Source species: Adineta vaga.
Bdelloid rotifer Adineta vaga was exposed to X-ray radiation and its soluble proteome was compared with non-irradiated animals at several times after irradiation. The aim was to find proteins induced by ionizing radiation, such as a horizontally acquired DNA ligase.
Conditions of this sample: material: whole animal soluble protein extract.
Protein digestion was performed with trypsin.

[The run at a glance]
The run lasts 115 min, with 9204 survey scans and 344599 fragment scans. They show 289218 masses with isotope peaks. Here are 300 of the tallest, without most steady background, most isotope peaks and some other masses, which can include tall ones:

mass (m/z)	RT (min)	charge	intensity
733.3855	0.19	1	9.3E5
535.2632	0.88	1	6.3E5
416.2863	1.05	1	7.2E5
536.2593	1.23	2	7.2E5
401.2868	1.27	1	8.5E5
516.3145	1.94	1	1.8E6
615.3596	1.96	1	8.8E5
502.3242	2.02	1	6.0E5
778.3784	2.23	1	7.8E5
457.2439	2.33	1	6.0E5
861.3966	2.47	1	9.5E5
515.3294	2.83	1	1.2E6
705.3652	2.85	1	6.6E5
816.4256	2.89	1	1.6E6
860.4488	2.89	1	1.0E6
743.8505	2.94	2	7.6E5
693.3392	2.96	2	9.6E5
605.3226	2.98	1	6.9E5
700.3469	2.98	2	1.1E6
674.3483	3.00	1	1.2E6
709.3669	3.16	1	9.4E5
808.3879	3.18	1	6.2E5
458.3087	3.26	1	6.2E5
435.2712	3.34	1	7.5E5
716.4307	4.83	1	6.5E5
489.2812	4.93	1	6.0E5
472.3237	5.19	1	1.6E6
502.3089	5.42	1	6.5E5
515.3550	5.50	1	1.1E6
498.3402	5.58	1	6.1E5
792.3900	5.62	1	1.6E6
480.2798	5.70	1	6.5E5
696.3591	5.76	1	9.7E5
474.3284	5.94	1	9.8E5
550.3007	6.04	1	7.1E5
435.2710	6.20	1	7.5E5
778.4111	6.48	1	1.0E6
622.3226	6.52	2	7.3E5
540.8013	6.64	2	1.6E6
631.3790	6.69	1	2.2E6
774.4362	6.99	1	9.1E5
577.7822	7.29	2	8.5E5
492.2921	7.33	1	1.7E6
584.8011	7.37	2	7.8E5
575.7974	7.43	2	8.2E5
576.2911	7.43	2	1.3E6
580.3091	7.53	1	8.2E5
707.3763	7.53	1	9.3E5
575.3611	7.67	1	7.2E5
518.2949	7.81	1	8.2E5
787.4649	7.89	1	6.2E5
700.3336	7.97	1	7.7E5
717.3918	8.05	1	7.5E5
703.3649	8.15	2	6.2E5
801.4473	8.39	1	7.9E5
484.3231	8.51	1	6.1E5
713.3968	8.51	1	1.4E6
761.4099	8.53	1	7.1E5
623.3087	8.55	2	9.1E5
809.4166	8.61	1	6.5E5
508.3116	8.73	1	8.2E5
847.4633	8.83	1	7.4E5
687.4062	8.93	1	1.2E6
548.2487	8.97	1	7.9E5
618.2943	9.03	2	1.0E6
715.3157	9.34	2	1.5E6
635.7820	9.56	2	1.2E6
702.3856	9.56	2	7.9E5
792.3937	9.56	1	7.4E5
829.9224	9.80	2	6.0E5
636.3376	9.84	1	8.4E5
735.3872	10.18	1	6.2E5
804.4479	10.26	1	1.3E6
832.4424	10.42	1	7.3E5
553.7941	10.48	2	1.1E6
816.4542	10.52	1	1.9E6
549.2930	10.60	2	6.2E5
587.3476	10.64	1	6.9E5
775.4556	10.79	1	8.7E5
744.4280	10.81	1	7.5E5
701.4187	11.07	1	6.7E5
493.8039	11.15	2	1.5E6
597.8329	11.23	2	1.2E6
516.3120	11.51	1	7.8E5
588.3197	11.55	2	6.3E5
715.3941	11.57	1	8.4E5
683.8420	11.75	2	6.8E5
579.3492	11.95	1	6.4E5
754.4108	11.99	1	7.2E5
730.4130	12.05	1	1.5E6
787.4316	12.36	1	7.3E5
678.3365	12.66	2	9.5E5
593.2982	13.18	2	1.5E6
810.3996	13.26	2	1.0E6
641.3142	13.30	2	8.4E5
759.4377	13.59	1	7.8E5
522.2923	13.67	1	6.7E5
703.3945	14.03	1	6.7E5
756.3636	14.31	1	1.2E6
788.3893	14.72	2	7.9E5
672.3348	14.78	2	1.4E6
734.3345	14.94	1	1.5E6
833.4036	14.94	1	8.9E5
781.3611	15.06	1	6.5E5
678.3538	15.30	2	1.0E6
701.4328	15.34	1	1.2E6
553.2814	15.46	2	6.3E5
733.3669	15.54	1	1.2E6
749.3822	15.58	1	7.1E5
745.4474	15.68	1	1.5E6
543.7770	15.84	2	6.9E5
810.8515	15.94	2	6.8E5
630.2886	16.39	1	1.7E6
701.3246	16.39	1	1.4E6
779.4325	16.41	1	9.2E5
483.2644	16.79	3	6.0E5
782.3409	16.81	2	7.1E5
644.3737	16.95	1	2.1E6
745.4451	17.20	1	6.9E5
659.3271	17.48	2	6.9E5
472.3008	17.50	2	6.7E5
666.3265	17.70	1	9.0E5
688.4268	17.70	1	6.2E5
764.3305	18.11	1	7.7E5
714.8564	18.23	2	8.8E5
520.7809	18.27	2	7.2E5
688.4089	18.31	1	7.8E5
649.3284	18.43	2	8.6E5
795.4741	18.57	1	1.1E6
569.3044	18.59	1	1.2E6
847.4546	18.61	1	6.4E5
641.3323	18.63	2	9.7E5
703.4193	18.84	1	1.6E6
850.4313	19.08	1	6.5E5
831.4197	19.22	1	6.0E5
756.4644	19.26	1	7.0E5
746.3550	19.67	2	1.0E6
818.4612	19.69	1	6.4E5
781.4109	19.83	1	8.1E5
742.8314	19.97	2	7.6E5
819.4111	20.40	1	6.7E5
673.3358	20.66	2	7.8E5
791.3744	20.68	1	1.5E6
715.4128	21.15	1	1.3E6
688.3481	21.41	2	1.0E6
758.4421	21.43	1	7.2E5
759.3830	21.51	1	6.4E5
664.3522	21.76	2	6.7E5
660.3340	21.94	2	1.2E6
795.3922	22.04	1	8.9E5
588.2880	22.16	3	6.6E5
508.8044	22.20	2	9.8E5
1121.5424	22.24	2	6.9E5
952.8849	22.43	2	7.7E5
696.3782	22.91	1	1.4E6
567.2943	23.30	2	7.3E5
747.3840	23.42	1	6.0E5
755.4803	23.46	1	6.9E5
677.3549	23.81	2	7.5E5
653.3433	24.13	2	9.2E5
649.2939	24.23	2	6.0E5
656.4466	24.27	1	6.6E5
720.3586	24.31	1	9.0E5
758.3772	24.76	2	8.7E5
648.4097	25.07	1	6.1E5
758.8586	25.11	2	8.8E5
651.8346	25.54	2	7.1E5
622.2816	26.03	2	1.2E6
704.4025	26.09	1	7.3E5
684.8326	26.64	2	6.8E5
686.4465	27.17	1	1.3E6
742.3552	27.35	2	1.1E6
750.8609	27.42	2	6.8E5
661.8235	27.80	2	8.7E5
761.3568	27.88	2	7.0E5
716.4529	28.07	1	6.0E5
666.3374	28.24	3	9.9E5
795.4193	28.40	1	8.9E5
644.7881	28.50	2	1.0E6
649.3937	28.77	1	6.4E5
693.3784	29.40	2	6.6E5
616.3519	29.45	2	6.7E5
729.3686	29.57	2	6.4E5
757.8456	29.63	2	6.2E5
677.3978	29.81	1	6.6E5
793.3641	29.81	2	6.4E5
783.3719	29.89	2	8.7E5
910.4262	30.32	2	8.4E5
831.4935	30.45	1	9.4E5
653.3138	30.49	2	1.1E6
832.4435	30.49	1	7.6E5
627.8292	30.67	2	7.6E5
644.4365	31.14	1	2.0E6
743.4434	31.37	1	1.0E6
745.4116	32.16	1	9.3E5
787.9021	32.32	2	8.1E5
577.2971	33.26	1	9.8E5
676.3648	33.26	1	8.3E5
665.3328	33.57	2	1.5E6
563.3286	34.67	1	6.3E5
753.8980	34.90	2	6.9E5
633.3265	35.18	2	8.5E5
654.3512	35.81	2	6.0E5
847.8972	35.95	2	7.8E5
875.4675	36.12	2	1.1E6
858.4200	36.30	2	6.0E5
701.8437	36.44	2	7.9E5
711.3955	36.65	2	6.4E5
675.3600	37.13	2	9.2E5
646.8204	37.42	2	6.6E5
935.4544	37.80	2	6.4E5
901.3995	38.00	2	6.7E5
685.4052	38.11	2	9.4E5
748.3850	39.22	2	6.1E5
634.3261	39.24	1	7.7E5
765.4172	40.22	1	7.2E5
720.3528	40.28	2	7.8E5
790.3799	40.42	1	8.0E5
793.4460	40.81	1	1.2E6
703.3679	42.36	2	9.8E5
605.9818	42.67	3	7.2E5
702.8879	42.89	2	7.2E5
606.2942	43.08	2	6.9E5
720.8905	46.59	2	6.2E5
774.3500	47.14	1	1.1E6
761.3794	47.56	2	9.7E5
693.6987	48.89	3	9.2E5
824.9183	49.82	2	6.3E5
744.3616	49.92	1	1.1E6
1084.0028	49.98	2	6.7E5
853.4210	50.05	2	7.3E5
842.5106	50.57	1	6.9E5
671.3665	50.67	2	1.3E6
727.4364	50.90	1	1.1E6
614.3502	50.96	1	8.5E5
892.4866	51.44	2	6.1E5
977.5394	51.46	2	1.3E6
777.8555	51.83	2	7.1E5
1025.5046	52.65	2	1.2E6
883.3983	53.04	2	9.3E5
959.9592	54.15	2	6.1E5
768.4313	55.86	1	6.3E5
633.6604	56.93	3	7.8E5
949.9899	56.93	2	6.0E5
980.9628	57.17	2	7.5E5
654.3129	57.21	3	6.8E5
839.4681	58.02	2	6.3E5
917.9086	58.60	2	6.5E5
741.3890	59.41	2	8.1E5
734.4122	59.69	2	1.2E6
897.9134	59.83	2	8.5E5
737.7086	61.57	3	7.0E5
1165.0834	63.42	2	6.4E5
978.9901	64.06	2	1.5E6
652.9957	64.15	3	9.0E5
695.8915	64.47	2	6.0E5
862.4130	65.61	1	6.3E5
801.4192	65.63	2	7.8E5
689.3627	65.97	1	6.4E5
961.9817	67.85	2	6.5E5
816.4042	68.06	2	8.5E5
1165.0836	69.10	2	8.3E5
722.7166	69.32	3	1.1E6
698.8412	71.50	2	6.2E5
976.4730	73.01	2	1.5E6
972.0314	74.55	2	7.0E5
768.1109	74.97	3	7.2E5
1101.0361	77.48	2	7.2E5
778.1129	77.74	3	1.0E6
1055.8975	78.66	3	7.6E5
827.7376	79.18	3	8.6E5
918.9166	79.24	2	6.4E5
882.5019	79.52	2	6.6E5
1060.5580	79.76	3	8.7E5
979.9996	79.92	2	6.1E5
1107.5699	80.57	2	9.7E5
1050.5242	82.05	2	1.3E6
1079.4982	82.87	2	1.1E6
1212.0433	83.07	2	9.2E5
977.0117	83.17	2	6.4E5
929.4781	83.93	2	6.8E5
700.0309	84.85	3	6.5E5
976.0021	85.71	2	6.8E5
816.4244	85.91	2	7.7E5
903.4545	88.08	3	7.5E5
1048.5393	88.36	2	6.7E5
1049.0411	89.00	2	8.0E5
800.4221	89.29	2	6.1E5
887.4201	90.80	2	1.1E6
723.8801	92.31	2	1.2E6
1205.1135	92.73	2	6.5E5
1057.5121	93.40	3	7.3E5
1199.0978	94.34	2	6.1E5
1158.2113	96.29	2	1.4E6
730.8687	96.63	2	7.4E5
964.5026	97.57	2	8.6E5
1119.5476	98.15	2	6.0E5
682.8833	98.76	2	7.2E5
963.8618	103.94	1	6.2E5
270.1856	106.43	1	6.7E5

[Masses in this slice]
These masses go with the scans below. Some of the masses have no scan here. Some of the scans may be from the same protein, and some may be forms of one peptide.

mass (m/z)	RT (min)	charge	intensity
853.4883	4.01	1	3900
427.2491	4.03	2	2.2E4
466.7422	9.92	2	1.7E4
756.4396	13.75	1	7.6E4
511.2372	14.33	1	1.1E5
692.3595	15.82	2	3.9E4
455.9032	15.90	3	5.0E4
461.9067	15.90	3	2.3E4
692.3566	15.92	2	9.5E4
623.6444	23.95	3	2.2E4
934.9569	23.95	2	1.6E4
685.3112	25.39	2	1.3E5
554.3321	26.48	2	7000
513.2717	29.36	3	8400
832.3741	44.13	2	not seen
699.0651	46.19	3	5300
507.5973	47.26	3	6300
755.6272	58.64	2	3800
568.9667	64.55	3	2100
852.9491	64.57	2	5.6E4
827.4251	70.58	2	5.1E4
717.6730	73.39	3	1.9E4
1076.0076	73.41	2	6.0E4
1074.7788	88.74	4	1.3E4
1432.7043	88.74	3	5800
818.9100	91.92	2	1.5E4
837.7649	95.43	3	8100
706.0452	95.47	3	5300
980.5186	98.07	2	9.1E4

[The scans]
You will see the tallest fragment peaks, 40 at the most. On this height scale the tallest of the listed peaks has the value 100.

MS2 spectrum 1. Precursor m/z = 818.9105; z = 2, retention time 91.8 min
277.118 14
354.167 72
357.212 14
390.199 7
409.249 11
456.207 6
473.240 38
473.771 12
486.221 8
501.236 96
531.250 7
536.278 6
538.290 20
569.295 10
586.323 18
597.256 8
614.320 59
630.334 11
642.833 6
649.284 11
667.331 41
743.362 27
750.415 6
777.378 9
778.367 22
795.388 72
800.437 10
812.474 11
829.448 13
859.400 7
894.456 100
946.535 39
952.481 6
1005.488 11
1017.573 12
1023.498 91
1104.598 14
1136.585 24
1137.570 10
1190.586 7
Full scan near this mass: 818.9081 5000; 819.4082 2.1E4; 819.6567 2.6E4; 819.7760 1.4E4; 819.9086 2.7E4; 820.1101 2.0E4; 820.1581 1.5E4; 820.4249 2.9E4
Peak identities:
- 409.249: y3
- 538.290: y4
- 667.331: y5
- 795.388: y6
- 894.456: y7
- 1023.498: y8
- 1136.585: y9
- 354.167: b3
- 501.236: b4
- 614.320: b5
- 743.362: b6
- 777.378: y6-18
- 778.367: y6-17
- 1005.488: y8-18
- 952.481: b8-18
- 473.240: a4
- 586.323: a5
- 277.118: int EF
- 486.221: int EVQE
Proposed peptides:
#1 [-17.0265]-QLEFLEVQEEYVK 99%

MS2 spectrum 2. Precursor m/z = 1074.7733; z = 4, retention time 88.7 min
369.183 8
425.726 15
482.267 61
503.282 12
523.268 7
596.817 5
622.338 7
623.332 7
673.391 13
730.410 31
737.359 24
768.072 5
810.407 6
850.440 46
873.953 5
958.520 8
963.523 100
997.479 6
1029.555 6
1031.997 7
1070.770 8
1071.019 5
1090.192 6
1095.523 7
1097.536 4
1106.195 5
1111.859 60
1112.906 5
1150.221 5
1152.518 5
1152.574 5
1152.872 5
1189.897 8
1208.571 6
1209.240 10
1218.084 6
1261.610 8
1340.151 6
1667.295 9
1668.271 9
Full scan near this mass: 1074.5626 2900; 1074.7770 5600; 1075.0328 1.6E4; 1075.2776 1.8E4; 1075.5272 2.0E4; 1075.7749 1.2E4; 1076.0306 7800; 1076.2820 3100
Peak identities:
- 503.282: y4
- 673.391: y6
- 730.410: y7
- 958.520: y9
- 1029.555: y10
- 596.817: y11^2
- 873.953: y16^2
- 1095.523: y20^2
- 1667.295: y31^2
- 1111.859: y31^3
- 523.268: b5
- 622.338: b6
- 737.359: b7
- 369.183: b7^2
- 850.440: b8
- 425.726: b8^2
- 963.523: b9
- 482.267: b9^2
- 997.479: b19^2
- 1208.571: b34^3
Proposed peptides:
#1 HSNALVDILPPESDSSISMLQADEKPDVDYADIGGLDLQK 90%

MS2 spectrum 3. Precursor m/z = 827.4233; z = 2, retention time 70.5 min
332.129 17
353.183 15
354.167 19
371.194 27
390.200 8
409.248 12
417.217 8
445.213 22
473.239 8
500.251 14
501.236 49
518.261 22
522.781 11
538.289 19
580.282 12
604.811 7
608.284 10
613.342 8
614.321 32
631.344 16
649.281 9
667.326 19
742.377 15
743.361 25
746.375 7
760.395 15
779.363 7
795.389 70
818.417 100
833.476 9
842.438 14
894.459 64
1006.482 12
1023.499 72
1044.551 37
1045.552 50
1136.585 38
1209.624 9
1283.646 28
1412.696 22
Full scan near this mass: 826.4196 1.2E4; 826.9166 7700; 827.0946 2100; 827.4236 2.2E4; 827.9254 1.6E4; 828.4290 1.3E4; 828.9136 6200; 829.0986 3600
Against scan 1, this peptide measures about 17.03 Da heavier. Recurring here: that scan's y3, y4, y5, y6, y7, y8 and y9. Shifted by that mass: that scan's b3 to 371.194, b4 to 518.261, b5 to 631.344, b6 to 760.395.
Peak identities:
- 409.248: y3
- 538.289: y4
- 667.326: y5
- 795.389: y6
- 894.459: y7
- 1023.499: y8
- 1136.585: y9
- 1283.646: y10
- 1412.696: y11
- 371.194: b3
- 518.261: b4
- 631.344: b5
- 760.395: b6
- 1006.482: y8-17
- 353.183: b3-18
- 354.167: b3-17
- 500.251: b4-18
- 501.236: b4-17
- 613.342: b5-18
- 614.321: b5-17
- 742.377: b6-18
- 743.361: b6-17
- 842.438: b7-17
- 818.417: parent-18^2
- 390.200: int LEF
Proposed peptides:
#1 QLEFLEVQEEYVK 99%

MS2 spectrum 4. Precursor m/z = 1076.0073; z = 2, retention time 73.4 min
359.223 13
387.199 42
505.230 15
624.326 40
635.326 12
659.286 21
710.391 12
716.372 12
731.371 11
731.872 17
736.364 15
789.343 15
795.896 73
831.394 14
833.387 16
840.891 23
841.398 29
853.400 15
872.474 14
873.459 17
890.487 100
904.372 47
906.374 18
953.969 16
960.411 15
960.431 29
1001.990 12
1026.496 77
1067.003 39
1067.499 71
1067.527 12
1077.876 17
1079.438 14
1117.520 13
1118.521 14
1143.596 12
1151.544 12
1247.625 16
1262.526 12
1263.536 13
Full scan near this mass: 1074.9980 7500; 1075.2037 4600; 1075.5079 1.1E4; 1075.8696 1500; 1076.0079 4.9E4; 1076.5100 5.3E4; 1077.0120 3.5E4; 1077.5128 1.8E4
Peak identities:
- 387.199: y3
- 890.487: y7
- 1247.625: y10
- 624.326: y10^2
- 731.371: y12^2
- 795.896: y13^2
- 853.400: y14^2
- 789.343: b7
- 904.372: b8
- 710.391: y6-17
- 872.474: y7-18
- 873.459: y7-17
- 1117.520: y9-17
- 1001.990: y17-17^2
- 1067.003: parent-18^2
- 1067.499: parent-17^2
- 731.872: y12^2 iso1
- 1118.521: y9-17 iso1
Proposed peptides:
#1 MNLSDEVDLEDYVAR[+14.0157]PDR 30%
#2 MNLSDEVDLEDYVARPD[+14.0157]R 5%
Too few site-determining ions to place the modification firmly.

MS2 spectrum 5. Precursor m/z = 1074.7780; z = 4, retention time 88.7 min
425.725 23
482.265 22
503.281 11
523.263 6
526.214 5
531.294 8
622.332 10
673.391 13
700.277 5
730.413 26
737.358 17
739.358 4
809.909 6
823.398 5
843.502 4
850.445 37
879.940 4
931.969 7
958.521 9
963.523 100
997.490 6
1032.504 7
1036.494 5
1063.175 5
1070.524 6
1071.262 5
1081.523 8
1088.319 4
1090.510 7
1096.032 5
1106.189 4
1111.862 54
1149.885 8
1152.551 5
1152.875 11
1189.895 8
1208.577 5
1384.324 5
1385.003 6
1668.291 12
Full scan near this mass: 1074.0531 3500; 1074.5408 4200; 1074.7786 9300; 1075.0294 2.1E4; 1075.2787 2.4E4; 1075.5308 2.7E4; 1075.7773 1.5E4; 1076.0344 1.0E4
The same precursor as scan 2 and at about the same time. Recurring here: scan 2's b9^2, b19^2, b34^3, y4, y6, y7, y9 and y31^3.
Peak identities:
- 503.281: y4
- 673.391: y6
- 730.413: y7
- 843.502: y8
- 958.521: y9
- 809.909: y15^2
- 1111.862: y31^3
- 523.263: b5
- 622.332: b6
- 737.358: b7
- 850.445: b8
- 425.725: b8^2
- 963.523: b9
- 482.265: b9^2
- 931.969: b18^2
- 997.490: b19^2
- 1208.577: b34^3
- 823.398: b16-17^2
- 879.940: b17-17^2
- 1070.524: parent-17^4
- 526.214: int PPESD
Proposed peptides:
#1 HSNALVDILPPESDSSISMLQADEKPDVDYADIGGLDLQK 90%

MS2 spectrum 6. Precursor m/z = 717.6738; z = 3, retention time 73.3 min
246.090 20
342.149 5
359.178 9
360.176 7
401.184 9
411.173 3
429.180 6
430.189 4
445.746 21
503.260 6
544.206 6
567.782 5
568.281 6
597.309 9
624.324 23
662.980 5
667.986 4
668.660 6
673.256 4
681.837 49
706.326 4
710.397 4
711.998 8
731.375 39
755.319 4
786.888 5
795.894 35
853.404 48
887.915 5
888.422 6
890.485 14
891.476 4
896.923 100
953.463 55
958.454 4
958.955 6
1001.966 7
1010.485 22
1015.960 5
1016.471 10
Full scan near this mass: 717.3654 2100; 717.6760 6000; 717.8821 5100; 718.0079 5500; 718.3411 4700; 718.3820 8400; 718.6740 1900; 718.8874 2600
Peak identities:
- 890.485: y7
- 445.746: y7^2
- 503.260: y8^2
- 567.782: y9^2
- 624.324: y10^2
- 681.837: y11^2
- 731.375: y12^2
- 795.894: y13^2
- 853.404: y14^2
- 896.923: y15^2
- 953.463: y16^2
- 1010.485: y17^2
- 246.090: b2
- 359.178: b3
- 710.397: y6-17
- 786.888: y13-18^2
- 887.915: y15-18^2
- 1001.966: y17-17^2
- 342.149: b3-17
- 429.180: b4-17
- 544.206: b5-17
- 673.256: b6-17
- 711.998: parent-17^3
- 568.281: y9^2 iso1
- 888.422: y15-18^2 iso1
Proposed peptides:
#1 MNLSDEVDLEDYVARPD[+14.0157]R 55%
#2 MNLSDEVDLEDYVAR[+14.0157]PDR 30%
Too few site-determining ions to place the modification firmly.

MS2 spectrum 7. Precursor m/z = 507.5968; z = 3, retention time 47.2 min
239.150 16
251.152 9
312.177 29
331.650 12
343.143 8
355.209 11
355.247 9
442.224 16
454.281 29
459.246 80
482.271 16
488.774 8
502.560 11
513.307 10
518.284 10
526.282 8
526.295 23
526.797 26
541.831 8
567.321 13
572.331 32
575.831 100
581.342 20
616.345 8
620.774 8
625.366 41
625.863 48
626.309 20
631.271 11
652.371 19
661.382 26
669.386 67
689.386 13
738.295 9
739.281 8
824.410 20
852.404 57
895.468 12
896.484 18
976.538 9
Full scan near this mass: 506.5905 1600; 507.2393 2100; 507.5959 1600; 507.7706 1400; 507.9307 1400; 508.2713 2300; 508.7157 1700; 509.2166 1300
Peak identities:
- 312.177: y2
- 459.246: y3
- 572.331: y4
- 669.386: y5
- 895.468: y7
- 526.295: y8^2
- 575.831: y9^2
- 625.366: y10^2
- 689.386: y12^2
- 626.309: b6
- 852.404: b8
- 442.224: y3-17
- 567.321: y9-17^2
- 616.345: y10-18^2
- 652.371: y11-17^2
- 824.410: a8
- 355.247: int VVR
- 482.271: int VRPE
- 526.797: y8^2 iso1
- 625.863: y10^2 iso1
Proposed peptides:
#1 C[+39.9949]GAVVRPEPLFHR 90%

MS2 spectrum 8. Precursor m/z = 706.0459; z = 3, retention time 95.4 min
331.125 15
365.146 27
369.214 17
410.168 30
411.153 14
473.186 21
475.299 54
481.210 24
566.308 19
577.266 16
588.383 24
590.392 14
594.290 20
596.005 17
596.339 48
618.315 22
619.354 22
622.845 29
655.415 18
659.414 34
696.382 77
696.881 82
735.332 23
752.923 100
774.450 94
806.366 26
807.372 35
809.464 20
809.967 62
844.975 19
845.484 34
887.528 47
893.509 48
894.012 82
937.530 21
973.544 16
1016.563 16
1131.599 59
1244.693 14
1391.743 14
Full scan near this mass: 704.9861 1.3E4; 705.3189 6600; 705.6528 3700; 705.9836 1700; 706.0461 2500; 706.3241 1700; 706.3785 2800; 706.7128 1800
Peak identities:
- 475.299: y4
- 588.383: y5
- 659.414: y6
- 774.450: y7
- 887.528: y8
- 1016.563: y9
- 1131.599: y10
- 566.308: y10^2
- 1244.693: y11
- 622.845: y11^2
- 1391.743: y12
- 696.382: y12^2
- 752.923: y13^2
- 809.464: y14^2
- 844.975: y15^2
- 893.509: y16^2
- 596.005: y16^3
- 331.125: b3
- 410.168: b4-18
- 411.153: b4-17
- 481.210: b5-18
- 594.290: b6-18
- 369.214: int SPAI
- 473.186: int DEID
- 655.415: int PAIIFI
- 696.881: y12^2 iso1
- 845.484: y15^2 iso1
- 894.012: y16^2 iso1
Proposed peptides:
#1 ENSPAIIFIDEIDAIATKR 99%

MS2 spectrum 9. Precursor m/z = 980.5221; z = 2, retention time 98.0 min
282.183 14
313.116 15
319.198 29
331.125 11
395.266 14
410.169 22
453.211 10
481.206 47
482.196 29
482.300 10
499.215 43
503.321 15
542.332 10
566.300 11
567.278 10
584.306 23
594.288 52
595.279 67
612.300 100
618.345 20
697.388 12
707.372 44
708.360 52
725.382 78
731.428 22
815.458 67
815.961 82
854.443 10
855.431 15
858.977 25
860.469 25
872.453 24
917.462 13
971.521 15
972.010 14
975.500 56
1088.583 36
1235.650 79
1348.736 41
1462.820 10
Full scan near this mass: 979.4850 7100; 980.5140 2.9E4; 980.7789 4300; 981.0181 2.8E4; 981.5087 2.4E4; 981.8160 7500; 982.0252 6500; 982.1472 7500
Against scan 8, the neutral mass is about 156.09 Da lighter. Shared peaks include that scan's b3. Moved by the same mass: scan 8's y6 to 503.321 (y5 here), y8 to 731.428 (y7 here), y9 to 860.469 (y8 here), y10 to 975.500 (y9 here), y11 to 1088.583 (y10 here).
Peak identities:
- 319.198: y3
- 503.321: y5
- 618.345: y6
- 731.428: y7
- 860.469: y8
- 975.500: y9
- 1088.583: y10
- 1235.650: y11
- 1348.736: y12
- 815.458: y15^2
- 858.977: y16^2
- 331.125: b3
- 499.215: b5
- 612.300: b6
- 725.382: b7
- 872.453: b8
- 313.116: b3-18
- 410.169: b4-18
- 481.206: b5-18
- 594.288: b6-18
- 707.372: b7-18
- 708.360: b7-17
- 854.443: b8-18
- 855.431: b8-17
- 584.306: a6
- 697.388: a7
- 971.521: parent-18^2
- 972.010: parent-17^2
- 282.183: int PAI
- 395.266: int PAII
- 542.332: int PAIIF
- 815.961: y15^2 iso1
Proposed peptides:
#1 ENSPAIIFIDEIDAIATK 99%

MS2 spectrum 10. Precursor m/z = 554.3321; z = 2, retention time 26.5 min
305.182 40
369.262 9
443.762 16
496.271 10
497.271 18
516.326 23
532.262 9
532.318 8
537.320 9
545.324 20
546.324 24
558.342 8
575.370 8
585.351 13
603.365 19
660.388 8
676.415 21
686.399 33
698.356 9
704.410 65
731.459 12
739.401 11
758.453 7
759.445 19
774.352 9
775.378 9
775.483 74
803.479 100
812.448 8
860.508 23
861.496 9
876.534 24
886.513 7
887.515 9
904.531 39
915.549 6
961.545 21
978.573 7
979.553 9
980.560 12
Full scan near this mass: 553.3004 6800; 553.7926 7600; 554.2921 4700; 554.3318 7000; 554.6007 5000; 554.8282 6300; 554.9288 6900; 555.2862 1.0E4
Peak identities:
- 305.182: y3
- 739.401: y7
- 369.262: b3
- 516.326: b4
- 603.365: b5
- 704.410: b6
- 803.479: b7
- 904.531: b8
- 961.545: b9
- 585.351: b5-18
- 686.399: b6-18
- 886.513: b8-18
- 443.762: b8-18^2
- 575.370: a5
- 676.415: a6
- 775.483: a7
- 876.534: a8
- 545.324: parent-18^2
Proposed peptides:
#1 RLVFSTVTGK 99%

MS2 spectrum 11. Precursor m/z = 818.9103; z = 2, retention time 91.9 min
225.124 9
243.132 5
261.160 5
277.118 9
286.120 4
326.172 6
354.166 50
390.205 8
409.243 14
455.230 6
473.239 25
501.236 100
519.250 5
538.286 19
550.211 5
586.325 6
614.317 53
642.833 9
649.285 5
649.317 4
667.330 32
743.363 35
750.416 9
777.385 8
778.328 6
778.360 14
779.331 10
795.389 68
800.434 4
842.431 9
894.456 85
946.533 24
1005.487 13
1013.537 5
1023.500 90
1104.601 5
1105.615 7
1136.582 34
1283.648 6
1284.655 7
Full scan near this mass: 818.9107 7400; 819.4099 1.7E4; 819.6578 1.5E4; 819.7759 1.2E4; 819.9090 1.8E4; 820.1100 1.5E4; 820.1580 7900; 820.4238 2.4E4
Same precursor as scan 1 and at about the same time. Shared peaks include scan 1's b6, y3, y4, y5, y6, y7, y8 and y9.
Peak identities:
- 409.243: y3
- 538.286: y4
- 667.330: y5
- 795.389: y6
- 894.456: y7
- 1023.500: y8
- 1136.582: y9
- 1283.648: y10
- 225.124: b2
- 354.166: b3
- 501.236: b4
- 614.317: b5
- 743.363: b6
- 842.431: b7
- 649.317: y5-18
- 777.385: y6-18
- 778.360: y6-17
- 1005.487: y8-18
- 326.172: a3
- 473.239: a4
- 586.325: a5
- 243.132: int LE
- 261.160: int FL
- 277.118: int EF
- 390.205: int LEF
- 550.211: int QEEY
- 1284.655: y10 iso1
Proposed peptides:
#1 [-17.0265]-QLEFLEVQEEYVK 99%

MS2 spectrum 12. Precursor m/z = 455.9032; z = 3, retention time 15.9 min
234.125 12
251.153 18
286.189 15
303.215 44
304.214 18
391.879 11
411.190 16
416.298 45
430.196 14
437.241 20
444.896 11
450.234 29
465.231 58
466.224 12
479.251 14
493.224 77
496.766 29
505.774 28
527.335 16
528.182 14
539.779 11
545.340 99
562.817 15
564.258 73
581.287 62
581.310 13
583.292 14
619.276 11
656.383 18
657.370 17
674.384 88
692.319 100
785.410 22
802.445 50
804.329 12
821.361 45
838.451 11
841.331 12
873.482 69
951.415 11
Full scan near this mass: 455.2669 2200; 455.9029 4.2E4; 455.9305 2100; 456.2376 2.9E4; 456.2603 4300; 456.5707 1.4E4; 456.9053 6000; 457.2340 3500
Peak identities:
- 303.215: y2
- 416.298: y3
- 545.340: y4
- 674.384: y5
- 802.445: y6
- 873.482: y7
- 437.241: y7^2
- 505.774: y8^2
- 493.224: b4
- 564.258: b5
- 692.319: b6
- 821.361: b7
- 411.190: b7^2
- 286.189: y2-17
- 527.335: y4-18
- 656.383: y5-18
- 785.410: y6-17
- 496.766: y8-18^2
- 804.329: b7-17
- 465.231: a4
- 450.234: parent-17^3
Proposed peptides:
#1 [-18.0106]-EMLHAQEEIKR 75%

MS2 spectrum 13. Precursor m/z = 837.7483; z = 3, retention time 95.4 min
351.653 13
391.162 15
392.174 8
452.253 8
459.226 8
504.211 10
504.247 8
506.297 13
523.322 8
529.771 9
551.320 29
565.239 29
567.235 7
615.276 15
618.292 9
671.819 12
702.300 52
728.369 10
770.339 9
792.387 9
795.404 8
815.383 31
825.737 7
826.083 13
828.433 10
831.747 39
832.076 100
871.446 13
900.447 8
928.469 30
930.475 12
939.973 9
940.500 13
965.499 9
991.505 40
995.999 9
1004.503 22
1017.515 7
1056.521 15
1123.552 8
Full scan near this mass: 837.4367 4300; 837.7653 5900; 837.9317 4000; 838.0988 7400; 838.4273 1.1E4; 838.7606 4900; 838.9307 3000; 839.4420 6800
Peak identities: no assignments
Proposed peptides: unidentified

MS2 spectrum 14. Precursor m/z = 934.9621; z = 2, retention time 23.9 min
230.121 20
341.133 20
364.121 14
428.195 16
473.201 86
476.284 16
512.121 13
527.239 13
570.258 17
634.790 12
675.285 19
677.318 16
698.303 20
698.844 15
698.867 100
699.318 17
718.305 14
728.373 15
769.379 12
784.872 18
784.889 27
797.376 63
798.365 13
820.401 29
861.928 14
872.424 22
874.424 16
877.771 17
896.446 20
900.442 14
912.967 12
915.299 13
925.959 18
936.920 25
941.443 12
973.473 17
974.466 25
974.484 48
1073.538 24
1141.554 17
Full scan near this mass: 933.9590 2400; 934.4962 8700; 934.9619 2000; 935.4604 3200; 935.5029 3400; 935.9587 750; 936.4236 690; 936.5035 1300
Peak identities:
- 476.284: y4
- 728.373: y6
- 872.424: y8
- 973.473: y9
- 698.867: y13^2
- 784.889: y15^2
- 820.401: y16^2
- 473.201: b5
- 570.258: b6
- 698.303: b7
- 797.376: b8
- 896.446: b9
- 1141.554: b12
- 798.365: y7-17
- 925.959: parent-18^2
Proposed peptides:
#1 TQAGDPQVVTGSHDSTIR 99%

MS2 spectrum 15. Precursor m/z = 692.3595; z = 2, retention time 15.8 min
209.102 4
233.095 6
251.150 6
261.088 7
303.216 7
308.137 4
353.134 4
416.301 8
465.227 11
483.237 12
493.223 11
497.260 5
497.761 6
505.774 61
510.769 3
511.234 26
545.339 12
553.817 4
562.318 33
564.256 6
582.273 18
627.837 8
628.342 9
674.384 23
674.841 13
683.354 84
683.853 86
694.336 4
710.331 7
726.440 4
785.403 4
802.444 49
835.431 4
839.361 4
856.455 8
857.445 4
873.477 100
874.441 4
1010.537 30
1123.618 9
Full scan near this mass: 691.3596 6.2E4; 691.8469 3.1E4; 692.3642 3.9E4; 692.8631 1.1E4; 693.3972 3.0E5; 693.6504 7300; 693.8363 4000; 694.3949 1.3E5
Peak identities:
- 303.216: y2
- 416.301: y3
- 545.339: y4
- 674.384: y5
- 802.444: y6
- 873.477: y7
- 1010.537: y8
- 505.774: y8^2
- 1123.618: y9
- 562.318: y9^2
- 627.837: y10^2
- 261.088: b2
- 511.234: b4
- 582.273: b5
- 710.331: b6
- 839.361: b7
- 785.403: y6-17
- 856.455: y7-17
- 497.260: y8-17^2
- 493.223: b4-18
- 564.256: b5-18
- 233.095: a2
- 483.237: a4
- 683.354: parent-18^2
- 683.853: parent-17^2
- 209.102: int HA
- 251.150: int LH
- 497.761: y8-17^2 iso1
- 628.342: y10^2 iso1
Proposed peptides:
#1 EMLHAQEEIKR 99%

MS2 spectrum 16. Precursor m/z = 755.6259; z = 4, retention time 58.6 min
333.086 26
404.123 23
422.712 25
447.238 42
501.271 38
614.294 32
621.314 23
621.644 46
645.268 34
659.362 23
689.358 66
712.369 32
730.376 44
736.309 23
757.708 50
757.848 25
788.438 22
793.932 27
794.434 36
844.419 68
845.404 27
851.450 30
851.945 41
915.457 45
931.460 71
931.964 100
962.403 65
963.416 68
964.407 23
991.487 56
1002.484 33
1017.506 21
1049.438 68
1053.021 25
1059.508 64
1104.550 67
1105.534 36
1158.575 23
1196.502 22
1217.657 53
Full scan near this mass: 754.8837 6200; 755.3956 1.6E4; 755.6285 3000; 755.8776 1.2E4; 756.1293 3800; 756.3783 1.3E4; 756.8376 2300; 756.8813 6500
Peak identities: no assignments
Proposed peptides: not identified

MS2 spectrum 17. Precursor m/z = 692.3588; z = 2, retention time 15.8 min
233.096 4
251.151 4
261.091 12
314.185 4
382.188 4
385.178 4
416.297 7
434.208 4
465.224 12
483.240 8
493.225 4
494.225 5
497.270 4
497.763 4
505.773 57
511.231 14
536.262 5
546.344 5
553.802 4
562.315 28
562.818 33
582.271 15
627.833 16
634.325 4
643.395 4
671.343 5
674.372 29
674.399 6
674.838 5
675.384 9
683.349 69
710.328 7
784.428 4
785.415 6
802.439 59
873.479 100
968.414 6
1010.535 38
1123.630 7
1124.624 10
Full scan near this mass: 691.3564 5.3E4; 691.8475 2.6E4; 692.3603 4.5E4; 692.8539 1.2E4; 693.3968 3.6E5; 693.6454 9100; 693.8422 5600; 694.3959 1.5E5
Same precursor as scan 15 and at about the same time. Recurring here: scan 15's y3, y6, y7, y8, y8^2, y9, y9^2 and y10^2.
Peak identities:
- 416.297: y3
- 802.439: y6
- 873.479: y7
- 1010.535: y8
- 505.773: y8^2
- 1123.630: y9
- 562.315: y9^2
- 627.833: y10^2
- 261.091: b2
- 511.231: b4
- 582.271: b5
- 710.328: b6
- 968.414: b8
- 784.428: y6-18
- 785.415: y6-17
- 553.802: y9-17^2
- 493.225: b4-18
- 233.096: a2
- 483.240: a4
- 683.349: parent-18^2
- 251.151: int LH
- 382.188: int MLH
- 562.818: y9^2 iso1
- 1124.624: y9 iso1
Proposed peptides:
#1 EMLHAQEEIKR 99%

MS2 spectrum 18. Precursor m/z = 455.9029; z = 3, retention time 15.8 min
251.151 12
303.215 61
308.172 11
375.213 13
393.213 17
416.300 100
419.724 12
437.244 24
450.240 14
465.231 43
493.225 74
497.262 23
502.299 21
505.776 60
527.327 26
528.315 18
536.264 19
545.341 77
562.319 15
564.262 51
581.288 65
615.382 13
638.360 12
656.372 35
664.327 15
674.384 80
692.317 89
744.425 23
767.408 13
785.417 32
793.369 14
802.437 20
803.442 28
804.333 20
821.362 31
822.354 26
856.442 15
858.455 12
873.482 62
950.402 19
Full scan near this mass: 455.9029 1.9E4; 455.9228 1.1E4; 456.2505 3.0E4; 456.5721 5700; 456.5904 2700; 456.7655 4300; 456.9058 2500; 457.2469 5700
Relative to scan 17, this peptide measures about 18.02 Da lighter. Recurring here: that scan's y3, y6, y7, y8^2 and y9^2. Shifted by that mass: scan 17's b4 to 493.225, b5 to 564.262, b6 to 692.317, b8 to 950.402.
Peak identities:
- 303.215: y2
- 416.300: y3
- 545.341: y4
- 674.384: y5
- 802.437: y6
- 873.482: y7
- 437.244: y7^2
- 505.776: y8^2
- 562.319: y9^2
- 375.213: y9^3
- 493.225: b4
- 564.262: b5
- 692.317: b6
- 821.362: b7
- 950.402: b8
- 527.327: y4-18
- 528.315: y4-17
- 656.372: y5-18
- 785.417: y6-17
- 393.213: y6-17^2
- 856.442: y7-17
- 497.262: y8-17^2
- 804.333: b7-17
- 465.231: a4
- 536.264: a5
- 664.327: a6
- 793.369: a7
- 251.151: int LH
Proposed peptides:
#1 [-18.0106]-EMLHAQEEIKR 75%

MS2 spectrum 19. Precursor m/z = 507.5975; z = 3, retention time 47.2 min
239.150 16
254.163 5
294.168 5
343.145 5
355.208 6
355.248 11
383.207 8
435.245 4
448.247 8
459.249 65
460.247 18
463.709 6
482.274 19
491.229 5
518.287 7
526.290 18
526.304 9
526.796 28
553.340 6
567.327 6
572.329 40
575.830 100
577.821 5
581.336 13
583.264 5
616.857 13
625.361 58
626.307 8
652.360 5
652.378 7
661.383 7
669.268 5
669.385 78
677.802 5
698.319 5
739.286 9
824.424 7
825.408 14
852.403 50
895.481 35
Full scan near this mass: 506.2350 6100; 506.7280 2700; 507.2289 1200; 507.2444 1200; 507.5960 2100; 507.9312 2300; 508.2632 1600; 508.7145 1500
The same precursor as scan 7 and at about the same time. Shared peaks include scan 7's b8, y3, y4, y5, y7, y8^2, y9^2 and y10^2.
Peak identities:
- 459.249: y3
- 572.329: y4
- 669.385: y5
- 895.481: y7
- 448.247: y7^2
- 526.290: y8^2
- 575.830: y9^2
- 625.361: y10^2
- 626.307: b6
- 852.403: b8
- 294.168: y2-18
- 652.360: y5-17
- 616.857: y10-17^2
- 254.163: int RP
- 355.248: int VVR
- 383.207: int RPE
- 482.274: int VRPE
Proposed peptides:
#1 C[+39.9949]GAVVRPEPLFHR 70%

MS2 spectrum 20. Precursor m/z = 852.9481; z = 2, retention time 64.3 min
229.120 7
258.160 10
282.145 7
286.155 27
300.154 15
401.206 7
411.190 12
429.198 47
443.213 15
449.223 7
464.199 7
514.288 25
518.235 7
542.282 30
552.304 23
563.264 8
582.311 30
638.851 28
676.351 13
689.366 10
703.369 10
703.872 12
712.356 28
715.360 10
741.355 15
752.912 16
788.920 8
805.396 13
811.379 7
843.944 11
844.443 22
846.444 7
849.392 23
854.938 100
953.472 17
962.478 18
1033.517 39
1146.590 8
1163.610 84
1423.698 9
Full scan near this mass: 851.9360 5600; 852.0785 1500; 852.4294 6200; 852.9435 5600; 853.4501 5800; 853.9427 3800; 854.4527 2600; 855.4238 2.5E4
Peak identities:
- 552.304: y4
- 715.360: y5
- 953.472: y7
- 1163.610: y9
- 582.311: y9^2
- 638.851: y10^2
- 703.369: y11^2
- 752.912: y12^2
- 300.154: b3
- 429.198: b4
- 542.282: b5
- 1146.590: y9-17
- 282.145: b3-18
- 411.190: b4-18
- 689.366: b12-18^2
- 401.206: a4
- 514.288: a5
- 843.944: parent-18^2
- 844.443: parent-17^2
- 229.120: int VE
- 741.355: int PLTHYE
- 703.872: y11^2 iso1
Proposed peptides:
#1 EAVELPLTHYELYK 99%

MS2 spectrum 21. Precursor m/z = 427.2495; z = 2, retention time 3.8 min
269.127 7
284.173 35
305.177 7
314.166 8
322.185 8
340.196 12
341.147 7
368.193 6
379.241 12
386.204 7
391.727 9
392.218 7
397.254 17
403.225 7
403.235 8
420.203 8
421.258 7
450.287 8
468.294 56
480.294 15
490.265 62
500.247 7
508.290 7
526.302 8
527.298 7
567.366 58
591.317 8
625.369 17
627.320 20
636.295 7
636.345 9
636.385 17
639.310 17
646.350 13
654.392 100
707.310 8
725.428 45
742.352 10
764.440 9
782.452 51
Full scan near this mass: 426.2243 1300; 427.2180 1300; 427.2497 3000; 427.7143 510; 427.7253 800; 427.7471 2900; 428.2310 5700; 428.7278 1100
Peak identities:
- 284.173: y2
- 397.254: y3
- 468.294: y4
- 567.366: y5
- 654.392: y6
- 725.428: y7
- 782.452: y8
- 391.727: y8^2
- 386.204: b5
- 636.385: y6-18
- 764.440: y8-18
- 269.127: b4-18
- 368.193: b5-18
- 322.185: int ALH
- 421.258: int VALH
Proposed peptides:
#1 AGASVALHK 99%

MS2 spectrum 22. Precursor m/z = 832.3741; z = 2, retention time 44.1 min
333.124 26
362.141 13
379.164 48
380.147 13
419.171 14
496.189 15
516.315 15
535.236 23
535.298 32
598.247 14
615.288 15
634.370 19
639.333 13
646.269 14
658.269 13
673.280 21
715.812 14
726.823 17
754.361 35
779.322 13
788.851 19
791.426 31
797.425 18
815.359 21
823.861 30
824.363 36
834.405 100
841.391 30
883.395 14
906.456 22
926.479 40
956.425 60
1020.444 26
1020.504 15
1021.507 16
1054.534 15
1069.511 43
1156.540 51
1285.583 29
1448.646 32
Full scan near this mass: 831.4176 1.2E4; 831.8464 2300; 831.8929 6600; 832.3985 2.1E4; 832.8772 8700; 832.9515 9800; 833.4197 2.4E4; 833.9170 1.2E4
Peak identities:
- 639.333: y5
- 754.361: y6
- 841.391: y7
- 956.425: y8
- 1069.511: y9
- 1156.540: y10
- 1285.583: y11
- 1448.646: y12
- 788.851: y13^2
- 379.164: b3
- 824.363: y7-17
- 715.812: y12-18^2
- 362.141: b3-17
- 823.861: parent-17^2
- 380.147: int YES
Proposed peptides:
#1 SQYESLDSDDLYTK 99%

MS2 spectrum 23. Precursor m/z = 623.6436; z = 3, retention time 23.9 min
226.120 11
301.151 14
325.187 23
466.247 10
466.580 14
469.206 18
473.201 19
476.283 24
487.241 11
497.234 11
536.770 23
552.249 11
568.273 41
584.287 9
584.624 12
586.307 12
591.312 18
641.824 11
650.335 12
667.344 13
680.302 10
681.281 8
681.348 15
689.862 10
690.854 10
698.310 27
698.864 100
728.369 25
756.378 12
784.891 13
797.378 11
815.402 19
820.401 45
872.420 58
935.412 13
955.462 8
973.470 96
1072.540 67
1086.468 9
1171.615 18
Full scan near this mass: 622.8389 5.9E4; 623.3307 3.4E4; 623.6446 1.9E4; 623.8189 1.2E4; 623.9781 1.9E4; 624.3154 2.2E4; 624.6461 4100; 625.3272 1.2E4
The same neutral mass as scan 14, at another charge and at about the same time. The peaks in common include that scan's b8, y4, y6, y8, y9, y13^2, y15^2 and y16^2.
Peak identities:
- 476.283: y4
- 591.312: y5
- 728.369: y6
- 815.402: y7
- 872.420: y8
- 973.470: y9
- 487.241: y9^2
- 1072.540: y10
- 536.770: y10^2
- 1171.615: y11
- 586.307: y11^2
- 650.335: y12^2
- 698.864: y13^2
- 756.378: y14^2
- 784.891: y15^2
- 820.401: y16^2
- 301.151: b3
- 473.201: b5
- 698.310: b7
- 797.378: b8
- 955.462: y9-18
- 641.824: y12-17^2
- 689.862: y13-18^2
- 552.249: b6-18
- 680.302: b7-18
- 681.281: b7-17
- 226.120: int PQ
- 325.187: int PQV
Proposed peptides:
#1 TQAGDPQVVTGSHDSTIR 99%

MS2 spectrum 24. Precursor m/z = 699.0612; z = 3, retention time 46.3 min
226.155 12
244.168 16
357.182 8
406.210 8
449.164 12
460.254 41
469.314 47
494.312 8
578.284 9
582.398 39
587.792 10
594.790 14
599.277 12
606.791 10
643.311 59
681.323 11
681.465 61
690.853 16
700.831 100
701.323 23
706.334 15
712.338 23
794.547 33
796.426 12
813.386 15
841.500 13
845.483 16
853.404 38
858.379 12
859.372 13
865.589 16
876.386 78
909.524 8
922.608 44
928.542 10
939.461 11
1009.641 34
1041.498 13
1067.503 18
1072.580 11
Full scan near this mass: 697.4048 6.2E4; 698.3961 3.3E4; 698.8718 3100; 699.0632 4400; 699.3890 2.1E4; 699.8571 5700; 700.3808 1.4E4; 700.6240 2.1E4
Peak identities:
- 244.168: y2
- 469.314: y4
- 582.398: y5
- 681.465: y6
- 794.547: y7
- 865.589: y8
- 922.608: y9
- 1009.641: y10
- 845.483: y17^2
- 909.524: y18^2
- 406.210: b3
- 876.386: b8
- 226.155: y2-18
- 858.379: b8-18
- 606.791: b12-18^2
Proposed peptides:
#1 NYKPNDSGPLSGAIVLPKPK 99%

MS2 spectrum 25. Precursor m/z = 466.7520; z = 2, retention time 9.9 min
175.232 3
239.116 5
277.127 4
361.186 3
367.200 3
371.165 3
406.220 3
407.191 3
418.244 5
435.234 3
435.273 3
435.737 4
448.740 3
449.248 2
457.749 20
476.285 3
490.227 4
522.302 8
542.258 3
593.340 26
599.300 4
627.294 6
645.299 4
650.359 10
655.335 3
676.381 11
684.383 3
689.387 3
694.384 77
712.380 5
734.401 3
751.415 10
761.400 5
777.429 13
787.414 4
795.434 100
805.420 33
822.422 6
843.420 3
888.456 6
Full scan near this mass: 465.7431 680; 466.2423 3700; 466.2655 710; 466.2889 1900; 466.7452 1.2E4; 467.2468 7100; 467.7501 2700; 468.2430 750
Peak identities:
- 435.273: y3
- 522.302: y4
- 593.340: y5
- 694.384: y6
- 795.434: y7
- 239.116: b2
- 645.299: b6
- 418.244: y3-17
- 676.381: y6-18
- 777.429: y7-18
- 627.294: b6-18
- 457.749: parent-18^2
- 407.191: int TASF
Proposed peptides:
#1 HTTASFIR 99%

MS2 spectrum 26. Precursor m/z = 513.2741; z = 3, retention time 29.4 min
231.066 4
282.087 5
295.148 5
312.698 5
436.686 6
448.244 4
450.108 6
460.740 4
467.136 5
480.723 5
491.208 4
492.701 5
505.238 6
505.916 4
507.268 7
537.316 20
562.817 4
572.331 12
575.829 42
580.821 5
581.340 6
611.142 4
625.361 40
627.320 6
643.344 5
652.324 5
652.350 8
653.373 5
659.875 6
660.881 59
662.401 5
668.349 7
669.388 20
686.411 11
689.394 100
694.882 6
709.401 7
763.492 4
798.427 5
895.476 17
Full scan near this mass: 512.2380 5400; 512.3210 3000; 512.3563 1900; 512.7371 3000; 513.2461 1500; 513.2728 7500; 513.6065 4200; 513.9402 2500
Compared with scan 7, the neutral mass is about 17.03 Da heavier. Recurring here: that scan's y4, y5, y7, y9^2, y10^2 and y12^2.
Peak identities:
- 572.331: y4
- 669.388: y5
- 798.427: y6
- 895.476: y7
- 448.244: y7^2
- 575.829: y9^2
- 625.361: y10^2
- 660.881: y11^2
- 689.394: y12^2
- 295.148: y2-17
- 507.268: parent-18^3
Proposed peptides:
#1 C[+57.0215]GAVVRPEPLFHR 99%

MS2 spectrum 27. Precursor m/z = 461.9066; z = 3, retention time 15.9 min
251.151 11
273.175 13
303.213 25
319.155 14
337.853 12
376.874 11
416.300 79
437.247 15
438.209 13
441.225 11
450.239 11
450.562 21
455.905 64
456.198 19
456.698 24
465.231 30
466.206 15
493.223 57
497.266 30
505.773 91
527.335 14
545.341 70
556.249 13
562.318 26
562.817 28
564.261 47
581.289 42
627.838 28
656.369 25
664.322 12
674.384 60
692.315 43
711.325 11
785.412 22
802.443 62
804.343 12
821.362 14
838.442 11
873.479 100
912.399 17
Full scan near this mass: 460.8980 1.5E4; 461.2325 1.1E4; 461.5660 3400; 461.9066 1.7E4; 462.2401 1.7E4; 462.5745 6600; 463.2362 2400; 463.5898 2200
The same neutral mass as scan 17, in a different charge state and at about the same time. Shared peaks include that scan's y3, y6, y7, y8^2, y9^2 and y10^2.
Peak identities:
- 303.213: y2
- 416.300: y3
- 545.341: y4
- 273.175: y4^2
- 674.384: y5
- 802.443: y6
- 873.479: y7
- 437.247: y7^2
- 505.773: y8^2
- 562.318: y9^2
- 627.838: y10^2
- 527.335: y4-18
- 656.369: y5-18
- 785.412: y6-17
- 497.266: y8-17^2
- 493.223: b4-18
- 564.261: b5-18
- 692.315: b6-18
- 821.362: b7-18
- 455.905: parent-18^3
- 251.151: int LH
- 466.206: int HAQE
- 562.817: y9^2 iso1
Proposed peptides:
#1 EMLHAQEEIKR 99%

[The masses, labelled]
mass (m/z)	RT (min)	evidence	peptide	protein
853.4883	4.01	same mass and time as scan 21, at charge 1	AGASVALHK	26S proteasome regulatory subunit 6B (A0A814PU19)
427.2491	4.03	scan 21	AGASVALHK	26S proteasome regulatory subunit 6B (A0A814PU19)
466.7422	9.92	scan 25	HTTASFIR	a variant or close relative of 26S proteasome regulatory subunit 6B (A0A814PU19)
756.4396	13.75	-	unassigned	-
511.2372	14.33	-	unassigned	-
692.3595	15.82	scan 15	EMLHAQEEIKR	26S proteasome regulatory subunit 6B (A0A814PU19)
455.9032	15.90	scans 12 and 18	[-18.0106]-EMLHAQEEIKR (uncertain)	26S proteasome regulatory subunit 6B (A0A814PU19), if the peptide is right
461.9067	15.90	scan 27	EMLHAQEEIKR	26S proteasome regulatory subunit 6B (A0A814PU19)
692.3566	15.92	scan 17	EMLHAQEEIKR	26S proteasome regulatory subunit 6B (A0A814PU19)
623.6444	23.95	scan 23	TQAGDPQVVTGSHDSTIR	Pleiotropic regulator 1 (A0A813X4I2)
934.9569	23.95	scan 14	TQAGDPQVVTGSHDSTIR	Pleiotropic regulator 1 (A0A813X4I2)
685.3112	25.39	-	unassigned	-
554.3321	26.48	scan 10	RLVFSTVTGK	26S proteasome regulatory subunit 6B (A0A814PU19)
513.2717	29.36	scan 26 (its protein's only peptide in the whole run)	C[+57.0215]GAVVRPEPLFHR	Uncharacterized protein (A0A814FZF4) (rests on one peptide)
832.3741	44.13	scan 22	SQYESLDSDDLYTK	26S proteasome regulatory subunit 6B (A0A814PU19)
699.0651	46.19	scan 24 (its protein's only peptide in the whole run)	NYKPNDSGPLSGAIVLPKPK	Coiled-coil domain-containing protein 12 (A0A814IQI6) (rests on one peptide)
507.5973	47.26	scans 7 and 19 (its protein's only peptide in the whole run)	C[+39.9949]GAVVRPEPLFHR	Uncharacterized protein (A0A814FZF4) (rests on one peptide)
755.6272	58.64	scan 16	unassigned	-
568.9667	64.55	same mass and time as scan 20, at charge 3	EAVELPLTHYELYK	a variant or close relative of 26S proteasome regulatory subunit 6B (A0A814PU19)
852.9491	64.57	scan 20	EAVELPLTHYELYK	a variant or close relative of 26S proteasome regulatory subunit 6B (A0A814PU19)
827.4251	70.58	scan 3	QLEFLEVQEEYVK	26S proteasome regulatory subunit 6B (A0A814PU19)
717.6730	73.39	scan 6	MNLSDEVDLEDYVARPD[+14.0157]R (site uncertain)	26S proteasome regulatory subunit 6B (A0A814PU19)
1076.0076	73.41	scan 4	MNLSDEVDLEDYVAR[+14.0157]PDR (only a guess)	26S proteasome regulatory subunit 6B (A0A814PU19), if the peptide is right
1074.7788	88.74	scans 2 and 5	HSNALVDILPPESDSSISMLQADEKPDVDYADIGGLDLQK	26S proteasome regulatory subunit 6B (A0A814PU19)
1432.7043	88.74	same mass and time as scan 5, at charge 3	HSNALVDILPPESDSSISMLQADEKPDVDYADIGGLDLQK	26S proteasome regulatory subunit 6B (A0A814PU19)
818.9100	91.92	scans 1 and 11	[-17.0265]-QLEFLEVQEEYVK	26S proteasome regulatory subunit 6B (A0A814PU19)
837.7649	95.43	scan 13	unassigned	-
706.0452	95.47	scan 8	ENSPAIIFIDEIDAIATKR	26S proteasome regulatory subunit 6B (A0A814PU19)
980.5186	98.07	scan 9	ENSPAIIFIDEIDAIATK	26S proteasome regulatory subunit 6B (A0A814PU19)

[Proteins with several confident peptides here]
- Scans 1, 2, 3, 5, 6, 8, 9, 10, 11, 15, 17, 20, 21, 22, 25 and 27: 11 peptides of 26S proteasome regulatory subunit 6B (XAT740_LOCUS18852, A0A814PU19, Adineta ricciae) or of its close relatives. Scans 4, 12 and 18 may belong here too.